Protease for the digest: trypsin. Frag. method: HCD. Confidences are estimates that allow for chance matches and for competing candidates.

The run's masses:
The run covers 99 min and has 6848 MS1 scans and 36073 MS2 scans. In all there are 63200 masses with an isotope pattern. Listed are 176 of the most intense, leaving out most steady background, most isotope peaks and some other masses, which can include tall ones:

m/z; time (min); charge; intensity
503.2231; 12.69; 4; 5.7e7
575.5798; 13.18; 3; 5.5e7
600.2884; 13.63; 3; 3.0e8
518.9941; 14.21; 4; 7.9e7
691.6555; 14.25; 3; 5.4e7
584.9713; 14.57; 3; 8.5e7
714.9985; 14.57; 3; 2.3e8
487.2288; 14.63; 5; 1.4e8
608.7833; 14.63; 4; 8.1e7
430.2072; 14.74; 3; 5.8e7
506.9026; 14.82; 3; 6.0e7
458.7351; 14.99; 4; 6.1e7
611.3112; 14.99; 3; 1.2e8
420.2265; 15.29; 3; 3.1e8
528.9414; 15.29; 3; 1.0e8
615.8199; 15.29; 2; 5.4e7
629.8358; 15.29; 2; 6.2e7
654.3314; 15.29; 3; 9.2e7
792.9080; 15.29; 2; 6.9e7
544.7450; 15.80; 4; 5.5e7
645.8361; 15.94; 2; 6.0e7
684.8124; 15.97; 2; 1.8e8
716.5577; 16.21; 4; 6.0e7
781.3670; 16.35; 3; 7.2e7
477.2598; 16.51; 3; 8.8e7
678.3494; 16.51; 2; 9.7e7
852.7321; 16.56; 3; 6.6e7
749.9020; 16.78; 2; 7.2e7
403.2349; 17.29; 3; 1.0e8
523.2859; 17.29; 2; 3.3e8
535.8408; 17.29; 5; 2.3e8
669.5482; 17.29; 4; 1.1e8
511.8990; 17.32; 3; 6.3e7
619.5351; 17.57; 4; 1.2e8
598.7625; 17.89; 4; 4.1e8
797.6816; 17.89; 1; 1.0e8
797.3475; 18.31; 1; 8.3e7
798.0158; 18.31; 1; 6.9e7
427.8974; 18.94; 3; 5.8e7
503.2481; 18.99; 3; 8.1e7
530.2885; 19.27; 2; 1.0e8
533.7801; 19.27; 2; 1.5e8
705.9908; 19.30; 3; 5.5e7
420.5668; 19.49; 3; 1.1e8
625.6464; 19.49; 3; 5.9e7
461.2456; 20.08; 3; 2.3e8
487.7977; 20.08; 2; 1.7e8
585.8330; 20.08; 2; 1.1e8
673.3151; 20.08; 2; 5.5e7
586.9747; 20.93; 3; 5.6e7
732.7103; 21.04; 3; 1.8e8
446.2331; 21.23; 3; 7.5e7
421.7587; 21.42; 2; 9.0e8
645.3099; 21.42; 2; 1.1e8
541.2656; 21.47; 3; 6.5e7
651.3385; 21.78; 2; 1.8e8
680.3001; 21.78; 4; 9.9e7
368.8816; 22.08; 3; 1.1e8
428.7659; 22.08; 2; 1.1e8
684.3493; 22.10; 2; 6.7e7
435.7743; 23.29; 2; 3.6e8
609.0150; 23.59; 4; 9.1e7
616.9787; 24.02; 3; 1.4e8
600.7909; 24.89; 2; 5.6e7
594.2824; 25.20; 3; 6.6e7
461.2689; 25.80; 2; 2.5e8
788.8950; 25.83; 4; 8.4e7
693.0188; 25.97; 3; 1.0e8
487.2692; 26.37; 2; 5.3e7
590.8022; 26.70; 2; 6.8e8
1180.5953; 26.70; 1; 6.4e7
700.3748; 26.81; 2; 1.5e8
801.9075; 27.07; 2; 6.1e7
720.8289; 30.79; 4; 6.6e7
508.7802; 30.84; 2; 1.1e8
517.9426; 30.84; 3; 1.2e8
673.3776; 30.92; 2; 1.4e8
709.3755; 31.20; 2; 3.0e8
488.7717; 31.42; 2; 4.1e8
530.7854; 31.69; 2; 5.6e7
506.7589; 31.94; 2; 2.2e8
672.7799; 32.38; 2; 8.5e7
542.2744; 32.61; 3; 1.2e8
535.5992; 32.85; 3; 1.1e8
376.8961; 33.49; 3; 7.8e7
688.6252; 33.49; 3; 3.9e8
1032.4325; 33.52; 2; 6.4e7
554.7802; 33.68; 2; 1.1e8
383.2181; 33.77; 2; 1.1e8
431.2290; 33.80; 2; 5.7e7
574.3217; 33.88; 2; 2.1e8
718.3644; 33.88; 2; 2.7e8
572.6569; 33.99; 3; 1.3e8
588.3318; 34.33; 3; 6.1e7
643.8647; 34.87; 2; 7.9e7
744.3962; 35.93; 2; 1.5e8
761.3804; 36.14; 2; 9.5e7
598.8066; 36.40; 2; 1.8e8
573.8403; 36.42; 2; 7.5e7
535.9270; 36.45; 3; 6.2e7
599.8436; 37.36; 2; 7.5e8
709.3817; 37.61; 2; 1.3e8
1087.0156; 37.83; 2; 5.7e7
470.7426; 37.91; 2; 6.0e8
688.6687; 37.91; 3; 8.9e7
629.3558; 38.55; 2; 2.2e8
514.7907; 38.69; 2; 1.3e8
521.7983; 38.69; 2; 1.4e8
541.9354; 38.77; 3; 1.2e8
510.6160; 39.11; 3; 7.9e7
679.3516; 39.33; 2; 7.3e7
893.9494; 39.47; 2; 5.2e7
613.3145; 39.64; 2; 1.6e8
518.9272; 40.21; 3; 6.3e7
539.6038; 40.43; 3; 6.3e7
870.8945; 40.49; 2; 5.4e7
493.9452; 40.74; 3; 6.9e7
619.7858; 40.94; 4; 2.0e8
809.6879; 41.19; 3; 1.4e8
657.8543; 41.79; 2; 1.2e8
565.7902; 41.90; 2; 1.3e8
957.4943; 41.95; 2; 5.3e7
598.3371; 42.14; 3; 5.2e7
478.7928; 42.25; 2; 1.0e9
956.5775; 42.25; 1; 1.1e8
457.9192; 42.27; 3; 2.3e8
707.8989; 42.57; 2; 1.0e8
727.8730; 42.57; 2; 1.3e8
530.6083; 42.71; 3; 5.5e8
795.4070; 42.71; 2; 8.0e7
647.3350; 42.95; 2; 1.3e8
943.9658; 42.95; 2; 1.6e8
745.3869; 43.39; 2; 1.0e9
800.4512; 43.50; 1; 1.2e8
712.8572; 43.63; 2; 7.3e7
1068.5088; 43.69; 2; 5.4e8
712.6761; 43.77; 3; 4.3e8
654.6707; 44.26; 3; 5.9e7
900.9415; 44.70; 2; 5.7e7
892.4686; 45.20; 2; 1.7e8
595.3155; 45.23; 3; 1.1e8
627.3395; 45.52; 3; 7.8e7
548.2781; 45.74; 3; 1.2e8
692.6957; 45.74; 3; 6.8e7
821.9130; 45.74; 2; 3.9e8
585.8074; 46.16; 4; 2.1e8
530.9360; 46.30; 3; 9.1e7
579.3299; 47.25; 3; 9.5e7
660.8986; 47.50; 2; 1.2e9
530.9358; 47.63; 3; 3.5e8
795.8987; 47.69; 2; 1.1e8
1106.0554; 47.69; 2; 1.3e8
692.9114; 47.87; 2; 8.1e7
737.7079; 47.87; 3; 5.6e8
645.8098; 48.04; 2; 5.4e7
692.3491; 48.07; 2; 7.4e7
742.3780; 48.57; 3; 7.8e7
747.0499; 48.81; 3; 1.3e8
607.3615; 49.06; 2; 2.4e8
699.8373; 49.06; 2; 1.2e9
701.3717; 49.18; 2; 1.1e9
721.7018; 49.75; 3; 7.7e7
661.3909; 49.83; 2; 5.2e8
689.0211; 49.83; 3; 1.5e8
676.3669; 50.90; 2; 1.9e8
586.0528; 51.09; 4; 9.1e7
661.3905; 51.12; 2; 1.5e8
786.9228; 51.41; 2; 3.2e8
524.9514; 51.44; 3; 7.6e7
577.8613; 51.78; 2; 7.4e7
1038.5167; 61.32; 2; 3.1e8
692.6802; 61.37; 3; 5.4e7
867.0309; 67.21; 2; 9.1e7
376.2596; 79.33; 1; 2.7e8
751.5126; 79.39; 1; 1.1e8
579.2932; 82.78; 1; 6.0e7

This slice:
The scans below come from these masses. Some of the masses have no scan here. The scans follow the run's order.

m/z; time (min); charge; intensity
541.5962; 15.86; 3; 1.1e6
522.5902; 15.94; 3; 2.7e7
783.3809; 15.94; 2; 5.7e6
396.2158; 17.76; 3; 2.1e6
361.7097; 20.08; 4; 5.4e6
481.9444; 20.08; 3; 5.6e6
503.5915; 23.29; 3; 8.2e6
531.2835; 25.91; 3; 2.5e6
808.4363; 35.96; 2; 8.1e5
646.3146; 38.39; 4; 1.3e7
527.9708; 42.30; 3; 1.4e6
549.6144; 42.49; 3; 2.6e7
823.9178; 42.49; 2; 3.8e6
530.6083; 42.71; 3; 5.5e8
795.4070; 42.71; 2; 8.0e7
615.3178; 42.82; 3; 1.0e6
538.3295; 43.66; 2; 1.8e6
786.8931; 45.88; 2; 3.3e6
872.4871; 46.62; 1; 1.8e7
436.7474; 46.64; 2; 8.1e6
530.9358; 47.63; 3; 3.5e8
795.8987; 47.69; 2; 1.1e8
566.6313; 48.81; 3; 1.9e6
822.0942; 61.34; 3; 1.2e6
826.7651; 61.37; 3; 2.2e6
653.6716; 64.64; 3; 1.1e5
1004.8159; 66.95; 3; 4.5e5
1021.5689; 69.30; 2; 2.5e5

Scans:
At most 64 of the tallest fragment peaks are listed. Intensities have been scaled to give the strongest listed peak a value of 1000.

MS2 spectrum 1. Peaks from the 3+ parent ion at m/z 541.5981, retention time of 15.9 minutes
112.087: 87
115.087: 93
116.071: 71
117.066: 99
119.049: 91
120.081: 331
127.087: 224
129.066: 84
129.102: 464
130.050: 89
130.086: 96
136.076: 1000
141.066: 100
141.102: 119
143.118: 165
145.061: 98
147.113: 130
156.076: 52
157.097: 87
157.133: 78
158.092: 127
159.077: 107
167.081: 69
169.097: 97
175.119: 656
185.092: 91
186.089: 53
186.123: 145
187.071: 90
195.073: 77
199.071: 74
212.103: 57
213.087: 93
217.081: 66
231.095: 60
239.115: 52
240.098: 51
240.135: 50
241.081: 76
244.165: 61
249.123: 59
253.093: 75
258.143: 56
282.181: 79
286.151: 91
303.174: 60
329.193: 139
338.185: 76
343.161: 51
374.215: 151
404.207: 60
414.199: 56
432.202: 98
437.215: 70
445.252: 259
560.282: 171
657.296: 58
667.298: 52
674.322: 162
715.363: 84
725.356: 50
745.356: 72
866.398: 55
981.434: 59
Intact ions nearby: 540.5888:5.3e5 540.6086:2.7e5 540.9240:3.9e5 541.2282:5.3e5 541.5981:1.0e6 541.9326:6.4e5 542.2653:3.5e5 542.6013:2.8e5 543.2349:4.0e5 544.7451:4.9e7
Plausible peptides:
* (+57.02)-IKEASEYANDAAQR | 50%
* IK(+57.02)EASEYANDAAQR | 20%
Fragment matches for the first candidate:
- 175.12: y(1)
- 303.17: y(2)
- 374.22: y(3)
- 445.25: y(4)
- 560.28: y(5)
- 674.32: y(6)
- 745.36: y(7)
- 715.36: b(6)
- 158.09: y(1)-NH3
- 286.15: y(2)-NH3
- 657.30: y(6)-NH3
- 282.18: b(2)-NH3
- 141.10: b(2)-H2O^2
- 143.12: a(1)
- 141.07: int(AS-H2O)
- 159.08: int(AS)
- 186.09: int(AN)
- 187.07: int(DA)
- 199.07: int(SE-H2O)
- 217.08: int(SE)
- 240.14: int(KE-H2O)
- 258.14: int(KE)
- 112.09: Imm-R-NH3
- 136.08: Imm-Y

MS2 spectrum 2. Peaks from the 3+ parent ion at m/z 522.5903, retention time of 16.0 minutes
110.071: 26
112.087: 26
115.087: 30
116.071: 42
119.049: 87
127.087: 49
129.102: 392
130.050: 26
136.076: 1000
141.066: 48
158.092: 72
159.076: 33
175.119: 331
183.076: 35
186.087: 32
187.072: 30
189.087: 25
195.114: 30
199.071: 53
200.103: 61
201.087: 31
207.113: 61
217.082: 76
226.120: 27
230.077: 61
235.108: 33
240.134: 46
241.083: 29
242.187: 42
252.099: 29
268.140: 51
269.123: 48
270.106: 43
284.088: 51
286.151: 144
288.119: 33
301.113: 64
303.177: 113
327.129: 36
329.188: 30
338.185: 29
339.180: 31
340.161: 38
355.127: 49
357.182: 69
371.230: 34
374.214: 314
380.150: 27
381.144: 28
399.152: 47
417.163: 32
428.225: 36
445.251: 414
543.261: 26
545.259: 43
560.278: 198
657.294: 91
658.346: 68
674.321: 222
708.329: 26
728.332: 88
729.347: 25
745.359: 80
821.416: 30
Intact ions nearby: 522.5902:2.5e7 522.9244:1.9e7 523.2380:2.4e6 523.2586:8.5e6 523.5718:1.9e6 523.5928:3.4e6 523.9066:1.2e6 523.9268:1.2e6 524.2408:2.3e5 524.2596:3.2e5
Plausible peptides:
* IKEASEYANDAAQR | 98%
Fragment matches:
- 175.12: y(1)
- 303.18: y(2)
- 374.21: y(3)
- 445.25: y(4)
- 560.28: y(5)
- 674.32: y(6)
- 745.36: y(7)
- 242.19: b(2)
- 371.23: b(3)
- 658.35: b(6)
- 158.09: y(1)-NH3
- 286.15: y(2)-NH3
- 428.23: y(4)-NH3
- 657.29: y(6)-NH3
- 728.33: y(7)-NH3
- 141.07: int(AS-H2O)
- 159.08: int(AS)
- 183.08: int(EA-H2O)
- 186.09: int(AN)
- 187.07: int(DA)
- 189.09: int(SE-CO)
- 199.07: int(SE-H2O)
- 200.10: int(AQ)
- 201.09: int(EA)
- 207.11: int(YA-CO)
- 217.08: int(SE)
- 230.08: int(ND)
- 235.11: int(YA)
- 270.11: int(EAS-H2O)
- 288.12: int(EAS)
- 301.11: int(AND)
- 417.16: int(EASE)
- 112.09: Imm-R-NH3
- 136.08: Imm-Y

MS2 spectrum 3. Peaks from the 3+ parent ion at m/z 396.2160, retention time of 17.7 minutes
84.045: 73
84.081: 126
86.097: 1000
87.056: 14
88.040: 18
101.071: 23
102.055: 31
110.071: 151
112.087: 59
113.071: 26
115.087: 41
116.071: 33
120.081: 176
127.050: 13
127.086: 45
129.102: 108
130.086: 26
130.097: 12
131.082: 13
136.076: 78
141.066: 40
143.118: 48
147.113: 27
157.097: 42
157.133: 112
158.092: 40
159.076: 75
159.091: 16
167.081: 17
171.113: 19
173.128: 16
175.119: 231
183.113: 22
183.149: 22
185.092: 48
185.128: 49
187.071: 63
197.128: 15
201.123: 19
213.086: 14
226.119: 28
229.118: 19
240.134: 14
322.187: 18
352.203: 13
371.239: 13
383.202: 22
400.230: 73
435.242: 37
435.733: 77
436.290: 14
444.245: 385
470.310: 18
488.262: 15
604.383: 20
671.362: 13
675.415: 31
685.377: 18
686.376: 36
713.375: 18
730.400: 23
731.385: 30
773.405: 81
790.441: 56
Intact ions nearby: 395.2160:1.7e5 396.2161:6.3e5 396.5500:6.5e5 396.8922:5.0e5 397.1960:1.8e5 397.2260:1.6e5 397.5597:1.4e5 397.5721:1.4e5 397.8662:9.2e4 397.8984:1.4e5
Plausible peptides:
* LADPSFRPQR | 90%
Fragment matches:
- 175.12: y(1)
- 400.23: y(3)
- 352.20: y(5)^2
- 444.25: y(7)^2
- 185.13: b(2)
- 158.09: y(1)-NH3
- 383.20: y(3)-NH3
- 686.38: y(5)-NH3
- 773.41: y(6)-NH3
- 435.24: y(7)-H2O^2
- 435.73: y(7)-NH3^2
- 157.13: a(2)
- 157.10: int(PS-CO)
- 159.08: int(AD-CO)
- 167.08: int(PS-H2O)
- 185.09: int(PS)
- 187.07: int(AD)
- 213.09: int(DP)
- 226.12: int(PQ)
- 488.26: int(PSFR)
- 713.38: int(PSFRPQ)
- 84.05: Imm-Q-NH3
- 86.10: Imm-L/I
- 88.04: Imm-D
- 101.07: Imm-Q
- 112.09: Imm-R-NH3
- 120.08: Imm-F

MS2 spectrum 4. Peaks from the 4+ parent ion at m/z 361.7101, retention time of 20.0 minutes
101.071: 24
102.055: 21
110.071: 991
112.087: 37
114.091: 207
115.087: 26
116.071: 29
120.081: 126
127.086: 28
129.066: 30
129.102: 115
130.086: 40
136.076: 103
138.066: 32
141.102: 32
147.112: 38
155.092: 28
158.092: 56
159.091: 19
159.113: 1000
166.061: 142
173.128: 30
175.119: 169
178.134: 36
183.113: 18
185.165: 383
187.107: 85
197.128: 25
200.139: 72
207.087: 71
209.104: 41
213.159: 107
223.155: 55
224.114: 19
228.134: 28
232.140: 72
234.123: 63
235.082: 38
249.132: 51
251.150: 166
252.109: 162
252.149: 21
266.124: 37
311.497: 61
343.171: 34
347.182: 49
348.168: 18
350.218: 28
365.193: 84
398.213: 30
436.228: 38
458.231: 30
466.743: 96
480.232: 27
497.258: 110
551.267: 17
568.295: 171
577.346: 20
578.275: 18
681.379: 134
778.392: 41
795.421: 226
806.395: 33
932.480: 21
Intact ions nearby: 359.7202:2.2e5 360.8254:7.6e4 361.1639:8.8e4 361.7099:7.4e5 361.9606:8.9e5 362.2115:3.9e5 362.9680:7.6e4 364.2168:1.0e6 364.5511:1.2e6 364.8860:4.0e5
Plausible peptides:
* SVLVIHNIAHQGR | 99%
Fragment matches:
- 175.12: y(1)
- 232.14: y(2)
- 497.26: y(4)
- 249.13: y(4)^2
- 568.30: y(5)
- 681.38: y(6)
- 795.42: y(7)
- 398.21: y(7)^2
- 932.48: y(8)
- 466.74: y(8)^2
- 311.50: y(8)^3
- 187.11: b(2)
- 158.09: y(1)-NH3
- 343.17: y(3)-NH3
- 480.23: y(4)-NH3
- 551.27: y(5)-NH3
- 778.39: y(7)-NH3
- 458.23: y(8)-NH3^2
- 159.11: a(2)
- 185.17: int(VL-CO)
- 200.14: int(NI-CO)
- 209.10: int(AH)
- 213.16: int(VL)
- 223.16: int(IH-CO)
- 224.11: int(HN-CO)
- 228.13: int(NI)
- 251.15: int(IH)
- 252.11: int(HN)
- 266.12: int(HQ)
- 350.22: int(VIH)
- 365.19: int(IHN)
- 436.23: int(HNIA)
- 101.07: Imm-Q
- 110.07: Imm-H
- 112.09: Imm-R-NH3

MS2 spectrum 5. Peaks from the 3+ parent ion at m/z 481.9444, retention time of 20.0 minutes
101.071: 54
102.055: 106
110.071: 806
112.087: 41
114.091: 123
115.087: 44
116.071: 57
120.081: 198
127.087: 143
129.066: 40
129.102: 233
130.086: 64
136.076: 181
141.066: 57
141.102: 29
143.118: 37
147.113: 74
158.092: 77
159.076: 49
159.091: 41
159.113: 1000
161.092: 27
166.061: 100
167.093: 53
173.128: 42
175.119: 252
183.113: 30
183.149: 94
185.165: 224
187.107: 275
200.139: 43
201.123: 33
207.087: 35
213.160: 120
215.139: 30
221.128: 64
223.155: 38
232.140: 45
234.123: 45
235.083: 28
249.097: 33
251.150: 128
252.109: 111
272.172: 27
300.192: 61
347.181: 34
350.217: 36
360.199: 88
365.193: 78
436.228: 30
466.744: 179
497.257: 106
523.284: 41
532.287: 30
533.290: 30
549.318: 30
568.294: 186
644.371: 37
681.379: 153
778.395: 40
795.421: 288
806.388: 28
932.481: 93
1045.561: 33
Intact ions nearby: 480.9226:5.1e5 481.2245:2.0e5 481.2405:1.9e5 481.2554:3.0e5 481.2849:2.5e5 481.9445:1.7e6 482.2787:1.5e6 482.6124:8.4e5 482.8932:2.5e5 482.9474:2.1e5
The same neutral mass as scan 4, in a different charge state and at about the same time. The peaks in common include scan 4's y(1), y(2), y(4), y(5), y(6), y(7), y(8) and y(8)^2.
Plausible peptides:
* SVLVIHNIAHQGR | 99%
Fragment matches:
- 175.12: y(1)
- 232.14: y(2)
- 360.20: y(3)
- 497.26: y(4)
- 568.29: y(5)
- 681.38: y(6)
- 795.42: y(7)
- 932.48: y(8)
- 466.74: y(8)^2
- 1045.56: y(9)
- 523.28: y(9)^2
- 187.11: b(2)
- 300.19: b(3)
- 158.09: y(1)-NH3
- 778.40: y(7)-NH3
- 159.11: a(2)
- 185.17: int(VL-CO)
- 213.16: int(VL)
- 223.16: int(IH-CO)
- 251.15: int(IH)
- 252.11: int(HN)
- 350.22: int(VIH)
- 365.19: int(IHN)
- 436.23: int(HNIA)
- 101.07: Imm-Q
- 110.07: Imm-H
- 112.09: Imm-R-NH3

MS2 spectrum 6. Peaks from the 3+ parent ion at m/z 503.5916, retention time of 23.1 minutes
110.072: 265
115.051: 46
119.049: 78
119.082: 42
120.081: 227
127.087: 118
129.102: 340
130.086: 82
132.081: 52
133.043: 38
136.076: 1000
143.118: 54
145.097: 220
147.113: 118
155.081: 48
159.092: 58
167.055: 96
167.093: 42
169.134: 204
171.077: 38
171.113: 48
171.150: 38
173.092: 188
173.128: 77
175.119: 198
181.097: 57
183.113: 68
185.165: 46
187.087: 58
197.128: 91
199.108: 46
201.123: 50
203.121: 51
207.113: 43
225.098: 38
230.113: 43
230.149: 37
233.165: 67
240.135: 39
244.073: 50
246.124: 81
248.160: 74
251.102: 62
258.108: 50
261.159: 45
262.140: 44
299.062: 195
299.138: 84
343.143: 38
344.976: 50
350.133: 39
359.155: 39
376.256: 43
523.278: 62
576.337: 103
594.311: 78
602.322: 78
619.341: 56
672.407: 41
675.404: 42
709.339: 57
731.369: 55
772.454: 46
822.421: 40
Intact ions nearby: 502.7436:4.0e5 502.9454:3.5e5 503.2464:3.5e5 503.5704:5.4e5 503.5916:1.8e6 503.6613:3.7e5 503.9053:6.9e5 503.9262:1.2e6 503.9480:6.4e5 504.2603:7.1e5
Plausible peptides: unassigned

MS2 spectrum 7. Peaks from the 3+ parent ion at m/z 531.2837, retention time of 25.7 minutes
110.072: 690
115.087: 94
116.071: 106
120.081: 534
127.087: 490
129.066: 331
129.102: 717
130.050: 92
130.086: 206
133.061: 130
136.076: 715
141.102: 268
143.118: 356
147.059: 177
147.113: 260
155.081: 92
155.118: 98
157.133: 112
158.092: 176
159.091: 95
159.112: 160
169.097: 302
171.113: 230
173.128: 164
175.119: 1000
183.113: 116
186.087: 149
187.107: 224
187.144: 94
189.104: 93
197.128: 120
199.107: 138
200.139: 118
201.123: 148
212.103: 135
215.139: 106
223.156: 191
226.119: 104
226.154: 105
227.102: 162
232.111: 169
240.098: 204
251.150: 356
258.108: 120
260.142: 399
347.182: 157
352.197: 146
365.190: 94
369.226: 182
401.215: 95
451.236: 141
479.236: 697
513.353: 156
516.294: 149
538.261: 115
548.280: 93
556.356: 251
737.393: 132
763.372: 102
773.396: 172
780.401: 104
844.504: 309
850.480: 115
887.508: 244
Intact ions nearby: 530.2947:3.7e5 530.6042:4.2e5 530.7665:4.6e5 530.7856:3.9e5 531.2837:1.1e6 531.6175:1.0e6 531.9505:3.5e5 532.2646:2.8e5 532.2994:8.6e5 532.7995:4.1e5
Plausible peptides:
* HLNNPEPAYPK(+43.01)LR | 85%
Fragment matches:
- 175.12: y(1)
- 556.36: y(4)
- 887.51: y(7)
- 251.15: b(2)
- 365.19: b(3)
- 479.24: b(4)
- 158.09: y(1)-NH3
- 347.18: b(3)-H2O
- 223.16: a(2)
- 110.07: Imm-H
- 136.08: Imm-Y

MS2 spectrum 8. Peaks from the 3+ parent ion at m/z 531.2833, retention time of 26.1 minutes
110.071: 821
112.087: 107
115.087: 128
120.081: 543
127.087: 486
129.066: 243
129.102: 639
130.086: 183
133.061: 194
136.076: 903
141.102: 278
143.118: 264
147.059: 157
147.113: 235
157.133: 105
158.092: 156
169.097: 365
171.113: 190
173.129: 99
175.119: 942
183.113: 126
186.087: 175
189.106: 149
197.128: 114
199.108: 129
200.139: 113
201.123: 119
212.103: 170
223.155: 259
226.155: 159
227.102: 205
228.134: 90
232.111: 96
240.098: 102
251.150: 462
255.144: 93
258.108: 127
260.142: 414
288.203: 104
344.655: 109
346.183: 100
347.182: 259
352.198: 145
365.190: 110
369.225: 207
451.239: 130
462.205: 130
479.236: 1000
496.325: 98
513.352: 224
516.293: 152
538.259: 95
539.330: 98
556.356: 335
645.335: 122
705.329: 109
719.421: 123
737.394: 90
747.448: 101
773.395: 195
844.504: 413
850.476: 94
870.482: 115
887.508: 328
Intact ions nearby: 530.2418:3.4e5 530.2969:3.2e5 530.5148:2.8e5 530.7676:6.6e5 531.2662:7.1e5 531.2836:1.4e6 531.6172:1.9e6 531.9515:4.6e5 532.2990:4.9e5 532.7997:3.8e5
The same precursor as scan 7 and at about the same time. Shared peaks include scan 7's b(2), b(3), b(4), y(1), y(4) and y(7).
Plausible peptides:
* HLNNPEPAYPK(+43.01)LR | 90%
Fragment matches:
- 175.12: y(1)
- 288.20: y(2)
- 556.36: y(4)
- 719.42: y(5)
- 887.51: y(7)
- 251.15: b(2)
- 365.19: b(3)
- 479.24: b(4)
- 705.33: b(6)
- 158.09: y(1)-NH3
- 539.33: y(4)-NH3
- 870.48: y(7)-NH3
- 347.18: b(3)-H2O
- 462.21: b(4)-NH3
- 344.66: b(6)-NH3^2
- 223.16: a(2)
- 451.24: a(4)
- 141.10: int(PA-CO)
- 169.10: int(PA)
- 199.11: int(PE-CO)
- 200.14: int(LN-CO)
- 212.10: int(NP)
- 227.10: int(PE)
- 228.13: int(LN)
- 110.07: Imm-H
- 112.09: Imm-R-NH3
- 136.08: Imm-Y

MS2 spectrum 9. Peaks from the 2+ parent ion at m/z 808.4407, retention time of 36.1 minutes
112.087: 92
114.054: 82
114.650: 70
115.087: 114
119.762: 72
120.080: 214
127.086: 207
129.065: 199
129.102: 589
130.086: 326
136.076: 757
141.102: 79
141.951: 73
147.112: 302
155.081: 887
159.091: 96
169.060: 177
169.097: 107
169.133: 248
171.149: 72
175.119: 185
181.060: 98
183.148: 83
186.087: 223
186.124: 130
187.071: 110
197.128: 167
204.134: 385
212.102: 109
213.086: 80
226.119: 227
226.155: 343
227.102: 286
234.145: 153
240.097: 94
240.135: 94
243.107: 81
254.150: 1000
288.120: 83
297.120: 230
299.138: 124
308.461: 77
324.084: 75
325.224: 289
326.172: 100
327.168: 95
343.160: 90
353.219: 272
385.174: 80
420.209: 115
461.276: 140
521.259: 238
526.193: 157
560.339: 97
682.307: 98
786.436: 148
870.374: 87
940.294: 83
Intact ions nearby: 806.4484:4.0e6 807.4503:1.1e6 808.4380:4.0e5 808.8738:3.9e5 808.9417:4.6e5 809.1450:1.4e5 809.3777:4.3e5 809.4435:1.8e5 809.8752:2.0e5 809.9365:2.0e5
Plausible peptides:
* VPGVVYTNPEVASVGK | 99%
Fragment matches:
- 147.11: y(1)
- 204.13: y(2)
- 461.28: y(5)
- 560.34: y(6)
- 786.44: y(8)
- 197.13: b(2)
- 254.15: b(3)
- 353.22: b(4)
- 129.10: y(1)-H2O
- 130.09: y(1)-NH3
- 186.12: y(2)-H2O
- 169.13: a(2)
- 226.16: a(3)
- 325.22: a(4)
- 326.17: int(PEV)
- 136.08: Imm-Y

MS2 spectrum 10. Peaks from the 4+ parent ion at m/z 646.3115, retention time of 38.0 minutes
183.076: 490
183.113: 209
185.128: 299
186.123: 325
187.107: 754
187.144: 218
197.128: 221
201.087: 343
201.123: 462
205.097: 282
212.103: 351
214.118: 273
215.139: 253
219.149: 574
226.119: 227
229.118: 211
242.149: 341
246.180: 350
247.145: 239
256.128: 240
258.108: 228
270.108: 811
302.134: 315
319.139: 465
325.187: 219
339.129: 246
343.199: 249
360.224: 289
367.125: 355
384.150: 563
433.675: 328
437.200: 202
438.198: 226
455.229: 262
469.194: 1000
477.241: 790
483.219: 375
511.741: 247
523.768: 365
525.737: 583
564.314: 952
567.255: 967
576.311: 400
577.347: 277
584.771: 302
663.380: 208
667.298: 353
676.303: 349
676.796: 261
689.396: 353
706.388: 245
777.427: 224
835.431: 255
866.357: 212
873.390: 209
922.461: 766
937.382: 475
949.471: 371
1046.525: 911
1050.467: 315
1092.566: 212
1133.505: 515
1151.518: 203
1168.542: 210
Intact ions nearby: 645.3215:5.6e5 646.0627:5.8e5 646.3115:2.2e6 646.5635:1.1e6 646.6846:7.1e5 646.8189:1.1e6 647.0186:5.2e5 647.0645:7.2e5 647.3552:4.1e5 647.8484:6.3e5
Plausible peptides:
* FVEMHHEALQ(+0.98)EALPGDNVGFNVK | 70%
* FVEMHHEALQEALPGDNVGFNVK with an M+1 precursor | 10%
Fragment matches for the first candidate:
- 246.18: y(2)
- 360.22: y(3)
- 564.31: y(5)
- 663.38: y(6)
- 777.43: y(7)
- 949.47: y(9)
- 1046.53: y(10)
- 523.77: y(10)^2
- 1168.54: y(21)^2
- 247.15: b(2)
- 676.80: b(11)^2
- 343.20: y(3)-NH3
- 219.15: a(2)
- 270.11: int(PGD)
- 319.14: int(GFN)
- 384.15: int(PGDN)
- 483.22: int(PGDNV)

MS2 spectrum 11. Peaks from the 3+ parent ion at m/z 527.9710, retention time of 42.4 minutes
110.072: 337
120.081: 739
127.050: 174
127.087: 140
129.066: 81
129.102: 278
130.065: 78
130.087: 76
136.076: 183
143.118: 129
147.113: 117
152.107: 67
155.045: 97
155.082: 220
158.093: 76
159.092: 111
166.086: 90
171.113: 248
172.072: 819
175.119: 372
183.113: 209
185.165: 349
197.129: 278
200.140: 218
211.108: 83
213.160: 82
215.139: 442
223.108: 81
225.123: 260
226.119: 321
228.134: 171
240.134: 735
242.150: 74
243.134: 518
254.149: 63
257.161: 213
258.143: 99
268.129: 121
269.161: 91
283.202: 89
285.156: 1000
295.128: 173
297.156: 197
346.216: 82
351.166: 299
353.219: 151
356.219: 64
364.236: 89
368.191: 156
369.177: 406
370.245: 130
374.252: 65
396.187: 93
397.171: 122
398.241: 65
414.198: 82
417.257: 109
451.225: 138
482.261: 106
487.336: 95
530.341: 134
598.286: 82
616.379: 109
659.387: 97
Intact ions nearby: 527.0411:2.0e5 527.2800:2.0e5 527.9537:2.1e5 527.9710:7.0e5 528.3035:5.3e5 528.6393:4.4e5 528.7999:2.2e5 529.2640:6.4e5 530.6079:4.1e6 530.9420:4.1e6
Plausible peptides:
* IVPGAAATEIELAK(+43.01)R | 40%
Fragment matches:
- 175.12: y(1)
- 417.26: y(3)
- 530.34: y(4)
- 659.39: y(5)
- 213.16: b(2)
- 158.09: y(1)-NH3
- 257.16: y(4)-NH3^2
- 185.17: a(2)

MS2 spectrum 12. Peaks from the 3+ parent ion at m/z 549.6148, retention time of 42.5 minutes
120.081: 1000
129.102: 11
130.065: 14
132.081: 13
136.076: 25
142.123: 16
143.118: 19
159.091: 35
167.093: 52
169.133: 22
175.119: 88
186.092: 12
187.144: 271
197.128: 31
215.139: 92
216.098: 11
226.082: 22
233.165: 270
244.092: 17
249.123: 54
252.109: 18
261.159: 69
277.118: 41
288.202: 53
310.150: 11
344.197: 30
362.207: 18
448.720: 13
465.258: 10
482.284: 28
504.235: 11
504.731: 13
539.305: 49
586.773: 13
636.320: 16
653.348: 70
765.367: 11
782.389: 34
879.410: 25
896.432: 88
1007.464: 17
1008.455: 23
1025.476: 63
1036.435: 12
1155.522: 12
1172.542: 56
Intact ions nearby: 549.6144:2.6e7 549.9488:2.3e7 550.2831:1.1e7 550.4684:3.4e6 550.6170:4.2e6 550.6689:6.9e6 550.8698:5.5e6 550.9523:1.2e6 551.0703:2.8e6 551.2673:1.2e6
Plausible peptides:
* FLTLFENENGH(+57.02)IR | 90%
Fragment matches:
- 175.12: y(1)
- 288.20: y(2)
- 482.28: y(3)
- 539.31: y(4)
- 653.35: y(5)
- 782.39: y(6)
- 896.43: y(7)
- 448.72: y(7)^2
- 1025.48: y(8)
- 1172.54: y(9)
- 586.77: y(9)^2
- 261.16: b(2)
- 362.21: b(3)
- 465.26: y(3)-NH3
- 636.32: y(5)-NH3
- 765.37: y(6)-NH3
- 879.41: y(7)-NH3
- 1007.46: y(8)-H2O
- 1008.46: y(8)-NH3
- 504.24: y(8)-H2O^2
- 504.73: y(8)-NH3^2
- 1155.52: y(9)-NH3
- 344.20: b(3)-H2O
- 233.17: a(2)
- 187.14: int(LT-CO)
- 197.13: int(LT-H2O)
- 215.14: int(LT)
- 216.10: int(EN-CO)
- 226.08: int(EN-H2O)
- 244.09: int(EN)
- 249.12: int(FE-CO)
- 252.11: int(GH(+57.02))
- 277.12: int(FE)
- 120.08: Imm-F

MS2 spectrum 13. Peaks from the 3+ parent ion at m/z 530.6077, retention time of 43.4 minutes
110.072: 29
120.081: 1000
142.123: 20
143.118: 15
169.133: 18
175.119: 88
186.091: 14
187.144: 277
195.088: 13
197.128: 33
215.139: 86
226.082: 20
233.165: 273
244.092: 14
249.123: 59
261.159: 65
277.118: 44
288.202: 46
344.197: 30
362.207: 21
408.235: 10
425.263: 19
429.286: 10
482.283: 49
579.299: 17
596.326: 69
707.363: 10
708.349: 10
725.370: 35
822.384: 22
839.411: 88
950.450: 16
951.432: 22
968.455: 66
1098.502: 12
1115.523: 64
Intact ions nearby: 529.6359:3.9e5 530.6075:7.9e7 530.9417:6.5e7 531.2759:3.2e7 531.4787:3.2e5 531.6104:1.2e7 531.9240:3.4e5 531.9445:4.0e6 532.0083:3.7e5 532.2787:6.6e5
Against scan 12, the neutral mass is about 57.02 Da lighter. Shared peaks include scan 12's b(2), b(3), y(1) and y(2). Shifted by that mass: scan 12's y(3) to 425.26, y(4) to 482.28, y(5) to 596.33, y(6) to 725.37, y(7) to 839.41.
Plausible peptides:
* FLTLFENENGHIR | 99%
Fragment matches:
- 175.12: y(1)
- 288.20: y(2)
- 425.26: y(3)
- 482.28: y(4)
- 596.33: y(5)
- 725.37: y(6)
- 839.41: y(7)
- 968.46: y(8)
- 1115.52: y(9)
- 261.16: b(2)
- 362.21: b(3)
- 708.35: b(12)^2
- 408.24: y(3)-NH3
- 579.30: y(5)-NH3
- 707.36: y(6)-H2O
- 822.38: y(7)-NH3
- 950.45: y(8)-H2O
- 951.43: y(8)-NH3
- 1098.50: y(9)-NH3
- 344.20: b(3)-H2O
- 233.17: a(2)
- 187.14: int(LT-CO)
- 195.09: int(GH)
- 197.13: int(LT-H2O)
- 215.14: int(LT)
- 226.08: int(EN-H2O)
- 244.09: int(EN)
- 249.12: int(FE-CO)
- 277.12: int(FE)
- 110.07: Imm-H
- 120.08: Imm-F

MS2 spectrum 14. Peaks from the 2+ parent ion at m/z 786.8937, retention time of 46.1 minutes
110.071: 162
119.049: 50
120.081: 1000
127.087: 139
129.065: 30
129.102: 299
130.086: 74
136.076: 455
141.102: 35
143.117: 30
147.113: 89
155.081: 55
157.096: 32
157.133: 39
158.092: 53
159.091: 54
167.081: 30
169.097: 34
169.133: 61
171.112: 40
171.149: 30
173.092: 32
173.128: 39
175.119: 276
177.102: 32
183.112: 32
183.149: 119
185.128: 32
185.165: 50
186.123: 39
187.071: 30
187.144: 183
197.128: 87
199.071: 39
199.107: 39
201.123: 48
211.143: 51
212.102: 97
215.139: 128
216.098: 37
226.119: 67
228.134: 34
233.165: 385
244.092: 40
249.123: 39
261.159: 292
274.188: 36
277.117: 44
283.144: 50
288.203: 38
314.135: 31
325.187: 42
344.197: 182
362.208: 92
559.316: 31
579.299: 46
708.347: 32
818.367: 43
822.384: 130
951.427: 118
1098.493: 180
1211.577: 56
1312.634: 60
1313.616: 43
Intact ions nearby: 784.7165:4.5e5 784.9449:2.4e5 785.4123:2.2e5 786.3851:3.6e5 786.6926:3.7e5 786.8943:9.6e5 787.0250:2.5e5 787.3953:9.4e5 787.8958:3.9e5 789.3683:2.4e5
Against scan 13, the neutral mass is about 17.03 Da lighter. The peaks in common include that scan's b(2), b(3), y(1) and y(2). Shifted by that mass: that scan's y(5) to 579.30, y(6) to 708.35, y(7) to 822.38, y(8) to 951.43, y(9) to 1098.49.
Plausible peptides:
* FLTLFENEN(-17.03)GHIR | 65%
* FLTLFEN(-17.03)ENGHIR | 5%
Fragment matches for the first candidate:
- 175.12: y(1)
- 288.20: y(2)
- 579.30: y(5)
- 708.35: y(6)
- 822.38: y(7)
- 951.43: y(8)
- 1098.49: y(9)
- 1211.58: y(10)
- 1312.63: y(11)
- 261.16: b(2)
- 362.21: b(3)
- 158.09: y(1)-NH3
- 344.20: b(3)-H2O
- 233.17: a(2)
- 187.14: int(LT-CO)
- 197.13: int(LT-H2O)
- 215.14: int(LT)
- 216.10: int(EN-CO)
- 244.09: int(EN)
- 249.12: int(FE-CO)
- 277.12: int(FE)
- 110.07: Imm-H
- 120.08: Imm-F

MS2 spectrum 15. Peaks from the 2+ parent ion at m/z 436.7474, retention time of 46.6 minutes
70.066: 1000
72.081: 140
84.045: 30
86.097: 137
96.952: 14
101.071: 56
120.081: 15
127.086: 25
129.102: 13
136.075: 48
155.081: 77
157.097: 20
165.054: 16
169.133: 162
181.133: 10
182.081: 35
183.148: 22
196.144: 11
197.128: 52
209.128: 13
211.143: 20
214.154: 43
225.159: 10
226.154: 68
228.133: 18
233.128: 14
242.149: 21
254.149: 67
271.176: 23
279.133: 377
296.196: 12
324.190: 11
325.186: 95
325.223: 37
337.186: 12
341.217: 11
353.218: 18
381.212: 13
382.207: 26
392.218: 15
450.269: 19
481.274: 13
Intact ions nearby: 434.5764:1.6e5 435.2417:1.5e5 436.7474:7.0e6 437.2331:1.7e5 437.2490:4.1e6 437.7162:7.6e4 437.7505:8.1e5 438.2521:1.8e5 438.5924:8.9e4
Plausible peptides:
* VGPVQLPY | 98%
Fragment matches:
- 182.08: y(1)
- 279.13: y(2)
- 392.22: y(3)
- 157.10: b(2)
- 254.15: b(3)
- 353.22: b(4)
- 481.27: b(5)
- 129.10: a(2)
- 226.15: a(3)
- 325.22: a(4)
- 127.09: int(GP-CO)
- 155.08: int(GP)
- 169.13: int(PV-CO)
- 183.15: int(LP-CO)
- 197.13: int(PV)
- 211.14: int(LP)
- 214.15: int(QL-CO)
- 228.13: int(VQ)
- 242.15: int(QL)
- 325.19: int(PVQ)
- 341.22: int(VQL)
- 382.21: int(GPVQ)
- 70.07: Imm-P
- 72.08: Imm-V
- 84.05: Imm-Q-NH3
- 86.10: Imm-L/I
- 101.07: Imm-Q
- 136.08: Imm-Y

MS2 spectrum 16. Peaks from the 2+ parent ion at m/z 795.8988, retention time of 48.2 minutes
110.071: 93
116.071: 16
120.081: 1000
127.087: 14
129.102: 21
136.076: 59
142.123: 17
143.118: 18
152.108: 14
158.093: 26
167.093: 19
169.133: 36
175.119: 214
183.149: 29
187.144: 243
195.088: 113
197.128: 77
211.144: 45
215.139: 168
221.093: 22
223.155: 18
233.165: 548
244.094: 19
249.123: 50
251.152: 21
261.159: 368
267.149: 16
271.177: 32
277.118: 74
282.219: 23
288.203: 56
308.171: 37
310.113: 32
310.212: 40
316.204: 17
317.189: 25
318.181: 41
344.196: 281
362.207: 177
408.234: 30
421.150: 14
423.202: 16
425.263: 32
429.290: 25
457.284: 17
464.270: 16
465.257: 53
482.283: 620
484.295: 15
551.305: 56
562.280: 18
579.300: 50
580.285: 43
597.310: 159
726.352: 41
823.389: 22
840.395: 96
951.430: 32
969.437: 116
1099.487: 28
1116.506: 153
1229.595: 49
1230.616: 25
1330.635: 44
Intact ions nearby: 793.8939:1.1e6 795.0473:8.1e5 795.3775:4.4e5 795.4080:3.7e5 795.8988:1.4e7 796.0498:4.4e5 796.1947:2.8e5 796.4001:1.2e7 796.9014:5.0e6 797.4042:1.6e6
Relative to scan 13, this peptide measures about 0.98 Da heavier. Shared peaks include that scan's b(2), b(3), y(1), y(2), y(3) and y(4). Shifted by that mass: that scan's y(5) to 597.31, y(6) to 726.35, y(7) to 840.40, y(8) to 969.44, y(9) to 1116.51.
Plausible peptides:
* FLTLFENEN(+0.98)GHIR | 99%
Fragment matches:
- 175.12: y(1)
- 288.20: y(2)
- 425.26: y(3)
- 482.28: y(4)
- 597.31: y(5)
- 726.35: y(6)
- 840.40: y(7)
- 969.44: y(8)
- 1116.51: y(9)
- 1229.60: y(10)
- 1330.64: y(11)
- 261.16: b(2)
- 362.21: b(3)
- 158.09: y(1)-NH3
- 271.18: y(2)-NH3
- 408.23: y(3)-NH3
- 464.27: y(4)-H2O
- 465.26: y(4)-NH3
- 580.29: y(5)-NH3
- 951.43: y(8)-H2O
- 1099.49: y(9)-NH3
- 344.20: b(3)-H2O
- 457.28: b(4)-H2O
- 233.17: a(2)
- 167.09: int(GH-CO)
- 187.14: int(LT-CO)
- 195.09: int(GH)
- 197.13: int(LT-H2O)
- 215.14: int(LT)
- 223.16: int(HI-CO)
- 244.09: int(EN)
- 249.12: int(FE-CO)
- 251.15: int(HI)
- 277.12: int(FE)
- 308.17: int(GHI)
- 310.11: int(N(+0.98)GH)
- 110.07: Imm-H
- 120.08: Imm-F

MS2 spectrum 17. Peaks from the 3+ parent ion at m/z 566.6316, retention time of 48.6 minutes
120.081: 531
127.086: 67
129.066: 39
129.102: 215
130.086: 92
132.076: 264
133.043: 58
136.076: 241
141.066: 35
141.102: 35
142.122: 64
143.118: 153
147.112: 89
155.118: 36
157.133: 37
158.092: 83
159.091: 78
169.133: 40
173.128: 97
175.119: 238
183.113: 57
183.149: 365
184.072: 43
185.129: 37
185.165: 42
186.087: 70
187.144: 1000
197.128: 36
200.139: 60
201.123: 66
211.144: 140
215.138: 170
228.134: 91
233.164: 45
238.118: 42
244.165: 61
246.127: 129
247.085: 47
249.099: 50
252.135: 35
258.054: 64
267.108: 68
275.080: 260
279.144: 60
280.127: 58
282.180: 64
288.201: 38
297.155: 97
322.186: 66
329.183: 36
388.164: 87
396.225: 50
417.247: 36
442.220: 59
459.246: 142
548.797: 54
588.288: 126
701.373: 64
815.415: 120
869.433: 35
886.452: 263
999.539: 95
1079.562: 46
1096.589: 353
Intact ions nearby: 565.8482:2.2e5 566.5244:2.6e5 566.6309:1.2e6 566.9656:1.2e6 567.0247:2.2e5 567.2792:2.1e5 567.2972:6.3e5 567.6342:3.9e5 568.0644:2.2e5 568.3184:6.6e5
Plausible peptides:
* TLNC(+57.02)LPIANIEHFR | 99%
Fragment matches:
- 175.12: y(1)
- 322.19: y(2)
- 459.25: y(3)
- 588.29: y(4)
- 701.37: y(5)
- 815.42: y(6)
- 886.45: y(7)
- 999.54: y(8)
- 1096.59: y(9)
- 548.80: y(9)^2
- 215.14: b(2)
- 329.18: b(3)
- 158.09: y(1)-NH3
- 442.22: y(3)-NH3
- 869.43: y(7)-NH3
- 1079.56: y(9)-NH3
- 197.13: b(2)-H2O
- 187.14: a(2)
- 157.13: int(IA-CO)
- 183.15: int(LP-CO)
- 185.13: int(IA)
- 186.09: int(AN)
- 200.14: int(LN-CO)
- 211.14: int(LP)
- 228.13: int(LN)
- 247.09: int(NC(+57.02)-CO)
- 249.10: int(EH-H2O)
- 267.11: int(EH)
- 275.08: int(NC(+57.02))
- 282.18: int(PIA)
- 388.16: int(LNC(+57.02))
- 396.23: int(PIAN)
- 120.08: Imm-F
- 133.04: Imm-C(cam)

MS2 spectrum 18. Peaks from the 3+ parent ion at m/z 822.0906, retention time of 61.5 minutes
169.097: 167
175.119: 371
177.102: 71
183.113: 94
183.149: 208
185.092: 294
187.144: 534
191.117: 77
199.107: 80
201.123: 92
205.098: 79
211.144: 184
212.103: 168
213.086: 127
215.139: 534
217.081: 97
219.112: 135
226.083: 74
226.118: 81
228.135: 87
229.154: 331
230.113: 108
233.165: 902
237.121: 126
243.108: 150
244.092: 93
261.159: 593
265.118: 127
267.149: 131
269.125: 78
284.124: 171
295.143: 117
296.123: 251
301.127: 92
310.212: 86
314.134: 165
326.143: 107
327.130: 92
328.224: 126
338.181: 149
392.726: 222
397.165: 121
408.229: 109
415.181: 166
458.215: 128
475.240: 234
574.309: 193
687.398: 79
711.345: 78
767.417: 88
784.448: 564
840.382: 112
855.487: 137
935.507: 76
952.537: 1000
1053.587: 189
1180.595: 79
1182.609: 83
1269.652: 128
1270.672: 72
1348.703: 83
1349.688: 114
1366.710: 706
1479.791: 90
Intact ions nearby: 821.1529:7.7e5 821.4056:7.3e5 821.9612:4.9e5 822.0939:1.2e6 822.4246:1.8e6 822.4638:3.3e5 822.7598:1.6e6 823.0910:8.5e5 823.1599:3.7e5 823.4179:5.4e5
Plausible peptides:
* IFFANQTYLPSETPAPLVHYR | 99%
Fragment matches:
- 175.12: y(1)
- 338.18: y(2)
- 475.24: y(3)
- 574.31: y(4)
- 687.40: y(5)
- 784.45: y(6)
- 392.73: y(6)^2
- 855.49: y(7)
- 952.54: y(8)
- 1053.59: y(9)
- 1269.65: y(11)
- 1366.71: y(12)
- 1479.79: y(13)
- 261.16: b(2)
- 408.23: b(3)
- 458.22: y(3)-NH3
- 767.42: y(6)-NH3
- 935.51: y(8)-NH3
- 1348.70: y(12)-H2O
- 1349.69: y(12)-NH3
- 233.17: a(2)
- 169.10: int(PA)
- 183.15: int(LP-CO)
- 185.09: int(PS)
- 191.12: int(FA-CO)
- 199.11: int(TP)
- 211.14: int(LP)
- 212.10: int(QT-H2O)
- 217.08: int(SE)
- 219.11: int(FA)
- 230.11: int(QT)
- 237.12: int(TY-CO)
- 243.11: int(NQ)
- 265.12: int(TY)
- 267.15: int(FF-CO)
- 295.14: int(FF)
- 296.12: int(PSE-H2O)
- 301.13: int(HY)
- 310.21: int(PLV)
- 314.13: int(PSE)
- 415.18: int(PSET)

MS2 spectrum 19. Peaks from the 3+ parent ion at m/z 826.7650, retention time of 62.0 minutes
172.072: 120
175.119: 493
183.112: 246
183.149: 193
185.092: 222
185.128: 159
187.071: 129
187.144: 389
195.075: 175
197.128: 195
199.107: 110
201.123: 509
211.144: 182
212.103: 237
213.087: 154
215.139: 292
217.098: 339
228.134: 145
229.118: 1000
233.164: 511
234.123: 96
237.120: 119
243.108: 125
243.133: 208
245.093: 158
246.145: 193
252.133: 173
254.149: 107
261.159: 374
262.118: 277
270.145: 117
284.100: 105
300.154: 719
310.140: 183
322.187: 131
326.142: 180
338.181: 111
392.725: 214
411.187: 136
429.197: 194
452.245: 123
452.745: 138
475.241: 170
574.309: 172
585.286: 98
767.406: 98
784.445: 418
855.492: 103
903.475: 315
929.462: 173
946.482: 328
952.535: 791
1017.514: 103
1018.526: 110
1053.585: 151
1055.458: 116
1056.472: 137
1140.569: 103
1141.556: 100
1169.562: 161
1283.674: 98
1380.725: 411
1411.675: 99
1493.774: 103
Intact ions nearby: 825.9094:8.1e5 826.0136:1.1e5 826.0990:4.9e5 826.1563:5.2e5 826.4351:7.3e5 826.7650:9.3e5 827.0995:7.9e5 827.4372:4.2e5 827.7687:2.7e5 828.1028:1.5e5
Against scan 18, this peptide measures about 14.02 Da heavier. Recurring here: that scan's y(1), y(2), y(3), y(4), y(6), y(6)^2, y(8) and y(9). Shifted by that mass: scan 18's y(11) to 1283.67, y(12) to 1380.73.
Plausible peptides:
* IFFANQTYLPSE(+14.02)TPAPLVHYR | 85%
Fragment matches:
- 175.12: y(1)
- 338.18: y(2)
- 475.24: y(3)
- 574.31: y(4)
- 784.45: y(6)
- 392.73: y(6)^2
- 952.54: y(8)
- 1053.59: y(9)
- 1283.67: y(11)
- 1380.73: y(12)
- 261.16: b(2)
- 233.16: a(2)
- 252.13: int(TPA-H2O)
- 270.15: int(TPA)
- 429.20: int(PSE(+14.02)T)

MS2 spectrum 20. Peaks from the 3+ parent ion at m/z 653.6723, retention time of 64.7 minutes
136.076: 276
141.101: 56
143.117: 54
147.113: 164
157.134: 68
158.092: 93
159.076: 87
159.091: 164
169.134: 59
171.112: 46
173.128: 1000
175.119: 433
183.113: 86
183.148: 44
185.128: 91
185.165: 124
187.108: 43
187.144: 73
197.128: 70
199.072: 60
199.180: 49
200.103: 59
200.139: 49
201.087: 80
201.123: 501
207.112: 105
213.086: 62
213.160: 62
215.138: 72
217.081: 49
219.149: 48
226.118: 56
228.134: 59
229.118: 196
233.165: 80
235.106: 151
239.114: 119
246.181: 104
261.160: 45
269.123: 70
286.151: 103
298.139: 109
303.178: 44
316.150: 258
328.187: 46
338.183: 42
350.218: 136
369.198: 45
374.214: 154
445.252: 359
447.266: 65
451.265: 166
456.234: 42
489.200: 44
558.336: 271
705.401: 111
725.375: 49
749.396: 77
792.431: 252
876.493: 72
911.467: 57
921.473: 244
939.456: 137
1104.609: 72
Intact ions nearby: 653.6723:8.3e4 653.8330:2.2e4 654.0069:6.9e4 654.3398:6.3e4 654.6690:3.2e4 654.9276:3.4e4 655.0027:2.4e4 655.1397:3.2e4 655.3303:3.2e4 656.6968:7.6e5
Plausible peptides:
* IVHTPDEFVESFLAAQR | 99%
Fragment matches:
- 175.12: y(1)
- 303.18: y(2)
- 374.21: y(3)
- 445.25: y(4)
- 558.34: y(5)
- 705.40: y(6)
- 792.43: y(7)
- 921.47: y(8)
- 213.16: b(2)
- 350.22: b(3)
- 451.27: b(4)
- 939.46: b(8)
- 158.09: y(1)-NH3
- 286.15: y(2)-NH3
- 185.17: a(2)
- 911.47: a(8)
- 298.14: int(VES-H2O)
- 316.15: int(VES)
- 338.18: int(VHT)
- 489.20: int(PDEF)

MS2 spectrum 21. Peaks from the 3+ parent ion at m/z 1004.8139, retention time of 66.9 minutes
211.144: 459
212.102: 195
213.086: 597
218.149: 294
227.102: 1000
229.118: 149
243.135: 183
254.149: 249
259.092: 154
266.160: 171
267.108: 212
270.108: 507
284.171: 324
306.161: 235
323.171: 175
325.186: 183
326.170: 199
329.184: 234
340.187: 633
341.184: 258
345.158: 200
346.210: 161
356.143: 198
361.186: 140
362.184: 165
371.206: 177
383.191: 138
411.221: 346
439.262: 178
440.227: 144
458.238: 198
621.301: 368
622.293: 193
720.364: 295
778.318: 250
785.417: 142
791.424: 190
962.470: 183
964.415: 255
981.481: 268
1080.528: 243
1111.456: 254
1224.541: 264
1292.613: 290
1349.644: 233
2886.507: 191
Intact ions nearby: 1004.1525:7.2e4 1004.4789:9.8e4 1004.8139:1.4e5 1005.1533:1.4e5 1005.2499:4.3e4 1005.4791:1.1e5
Plausible peptides:
* WFDTNYHFIVPELGPDVNFVYSSHK with an M+1 precursor | 90%
Fragment matches:
- 284.17: y(2)
- 371.21: y(3)
- 458.24: y(4)
- 621.30: y(5)
- 720.36: y(6)
- 981.48: y(8)
- 1080.53: y(9)
- 1292.61: y(11)
- 1349.64: y(12)
- 1111.46: b(8)
- 1224.54: b(9)
- 266.16: y(2)-H2O
- 440.23: y(4)-H2O
- 306.16: a(2)
- 270.11: int(GPD)
- 326.17: int(VPE)
- 340.19: int(PEL)
- 361.19: int(VNF)
- 383.19: int(LGPD)

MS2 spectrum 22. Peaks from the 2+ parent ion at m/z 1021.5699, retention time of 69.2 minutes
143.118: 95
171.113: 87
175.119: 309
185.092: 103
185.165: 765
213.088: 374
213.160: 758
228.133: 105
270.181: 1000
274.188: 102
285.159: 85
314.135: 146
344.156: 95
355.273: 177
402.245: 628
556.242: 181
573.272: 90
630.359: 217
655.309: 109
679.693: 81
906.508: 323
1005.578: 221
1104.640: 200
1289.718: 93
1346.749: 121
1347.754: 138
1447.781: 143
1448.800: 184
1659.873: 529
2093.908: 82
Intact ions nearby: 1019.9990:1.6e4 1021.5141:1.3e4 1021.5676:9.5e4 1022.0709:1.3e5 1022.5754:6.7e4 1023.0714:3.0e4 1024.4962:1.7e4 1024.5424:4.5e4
Plausible peptides:
* VLGLPDTGGQVVYILDQVR | 99%
Fragment matches:
- 175.12: y(1)
- 274.19: y(2)
- 402.25: y(3)
- 630.36: y(5)
- 906.51: y(7)
- 1005.58: y(8)
- 1104.64: y(9)
- 1289.72: y(11)
- 1346.75: y(12)
- 1447.78: y(13)
- 1659.87: y(15)
- 213.16: b(2)
- 270.18: b(3)
- 185.17: a(2)
- 143.12: int(LG-CO)
- 171.11: int(LG)
- 185.09: int(PD-CO)
- 213.09: int(PD)
- 228.13: int(QV)
- 314.14: int(PDT)
- 344.16: int(TGGQ)
- 1347.75: y(12) 13C

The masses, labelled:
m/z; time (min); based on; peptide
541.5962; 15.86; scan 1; (+57.02)-IKEASEYANDAAQR (uncertain)
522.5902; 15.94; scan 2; IKEASEYANDAAQR
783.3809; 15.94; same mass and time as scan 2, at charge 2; IKEASEYANDAAQR
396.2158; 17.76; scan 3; LADPSFRPQR
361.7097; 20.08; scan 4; SVLVIHNIAHQGR
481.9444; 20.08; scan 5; SVLVIHNIAHQGR
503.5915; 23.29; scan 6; no label
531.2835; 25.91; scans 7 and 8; HLNNPEPAYPK(+43.01)LR
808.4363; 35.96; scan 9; VPGVVYTNPEVASVGK
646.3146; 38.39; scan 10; FVEMHHEALQ(+0.98)EALPGDNVGFNVK (uncertain)
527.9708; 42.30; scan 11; IVPGAAATEIELAK(+43.01)R (only a guess)
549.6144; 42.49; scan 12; FLTLFENENGH(+57.02)IR
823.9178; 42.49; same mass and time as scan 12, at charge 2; FLTLFENENGH(+57.02)IR
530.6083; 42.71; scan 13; FLTLFENENGHIR
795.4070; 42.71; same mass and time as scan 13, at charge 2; FLTLFENENGHIR
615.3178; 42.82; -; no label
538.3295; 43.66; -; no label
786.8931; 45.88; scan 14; FLTLFENEN(-17.03)GHIR (uncertain)
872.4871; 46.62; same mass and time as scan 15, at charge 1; VGPVQLPY
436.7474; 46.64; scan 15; VGPVQLPY
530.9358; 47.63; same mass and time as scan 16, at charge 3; FLTLFENEN(+0.98)GHIR
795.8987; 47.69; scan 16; FLTLFENEN(+0.98)GHIR
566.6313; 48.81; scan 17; TLNC(+57.02)LPIANIEHFR
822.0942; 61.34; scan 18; IFFANQTYLPSETPAPLVHYR
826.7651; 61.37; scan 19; IFFANQTYLPSE(+14.02)TPAPLVHYR
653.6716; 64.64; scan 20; IVHTPDEFVESFLAAQR
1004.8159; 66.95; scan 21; WFDTNYHFIVPELGPDVNFVYSSHK with an M+1 precursor
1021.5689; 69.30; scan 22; VLGLPDTGGQVVYILDQVR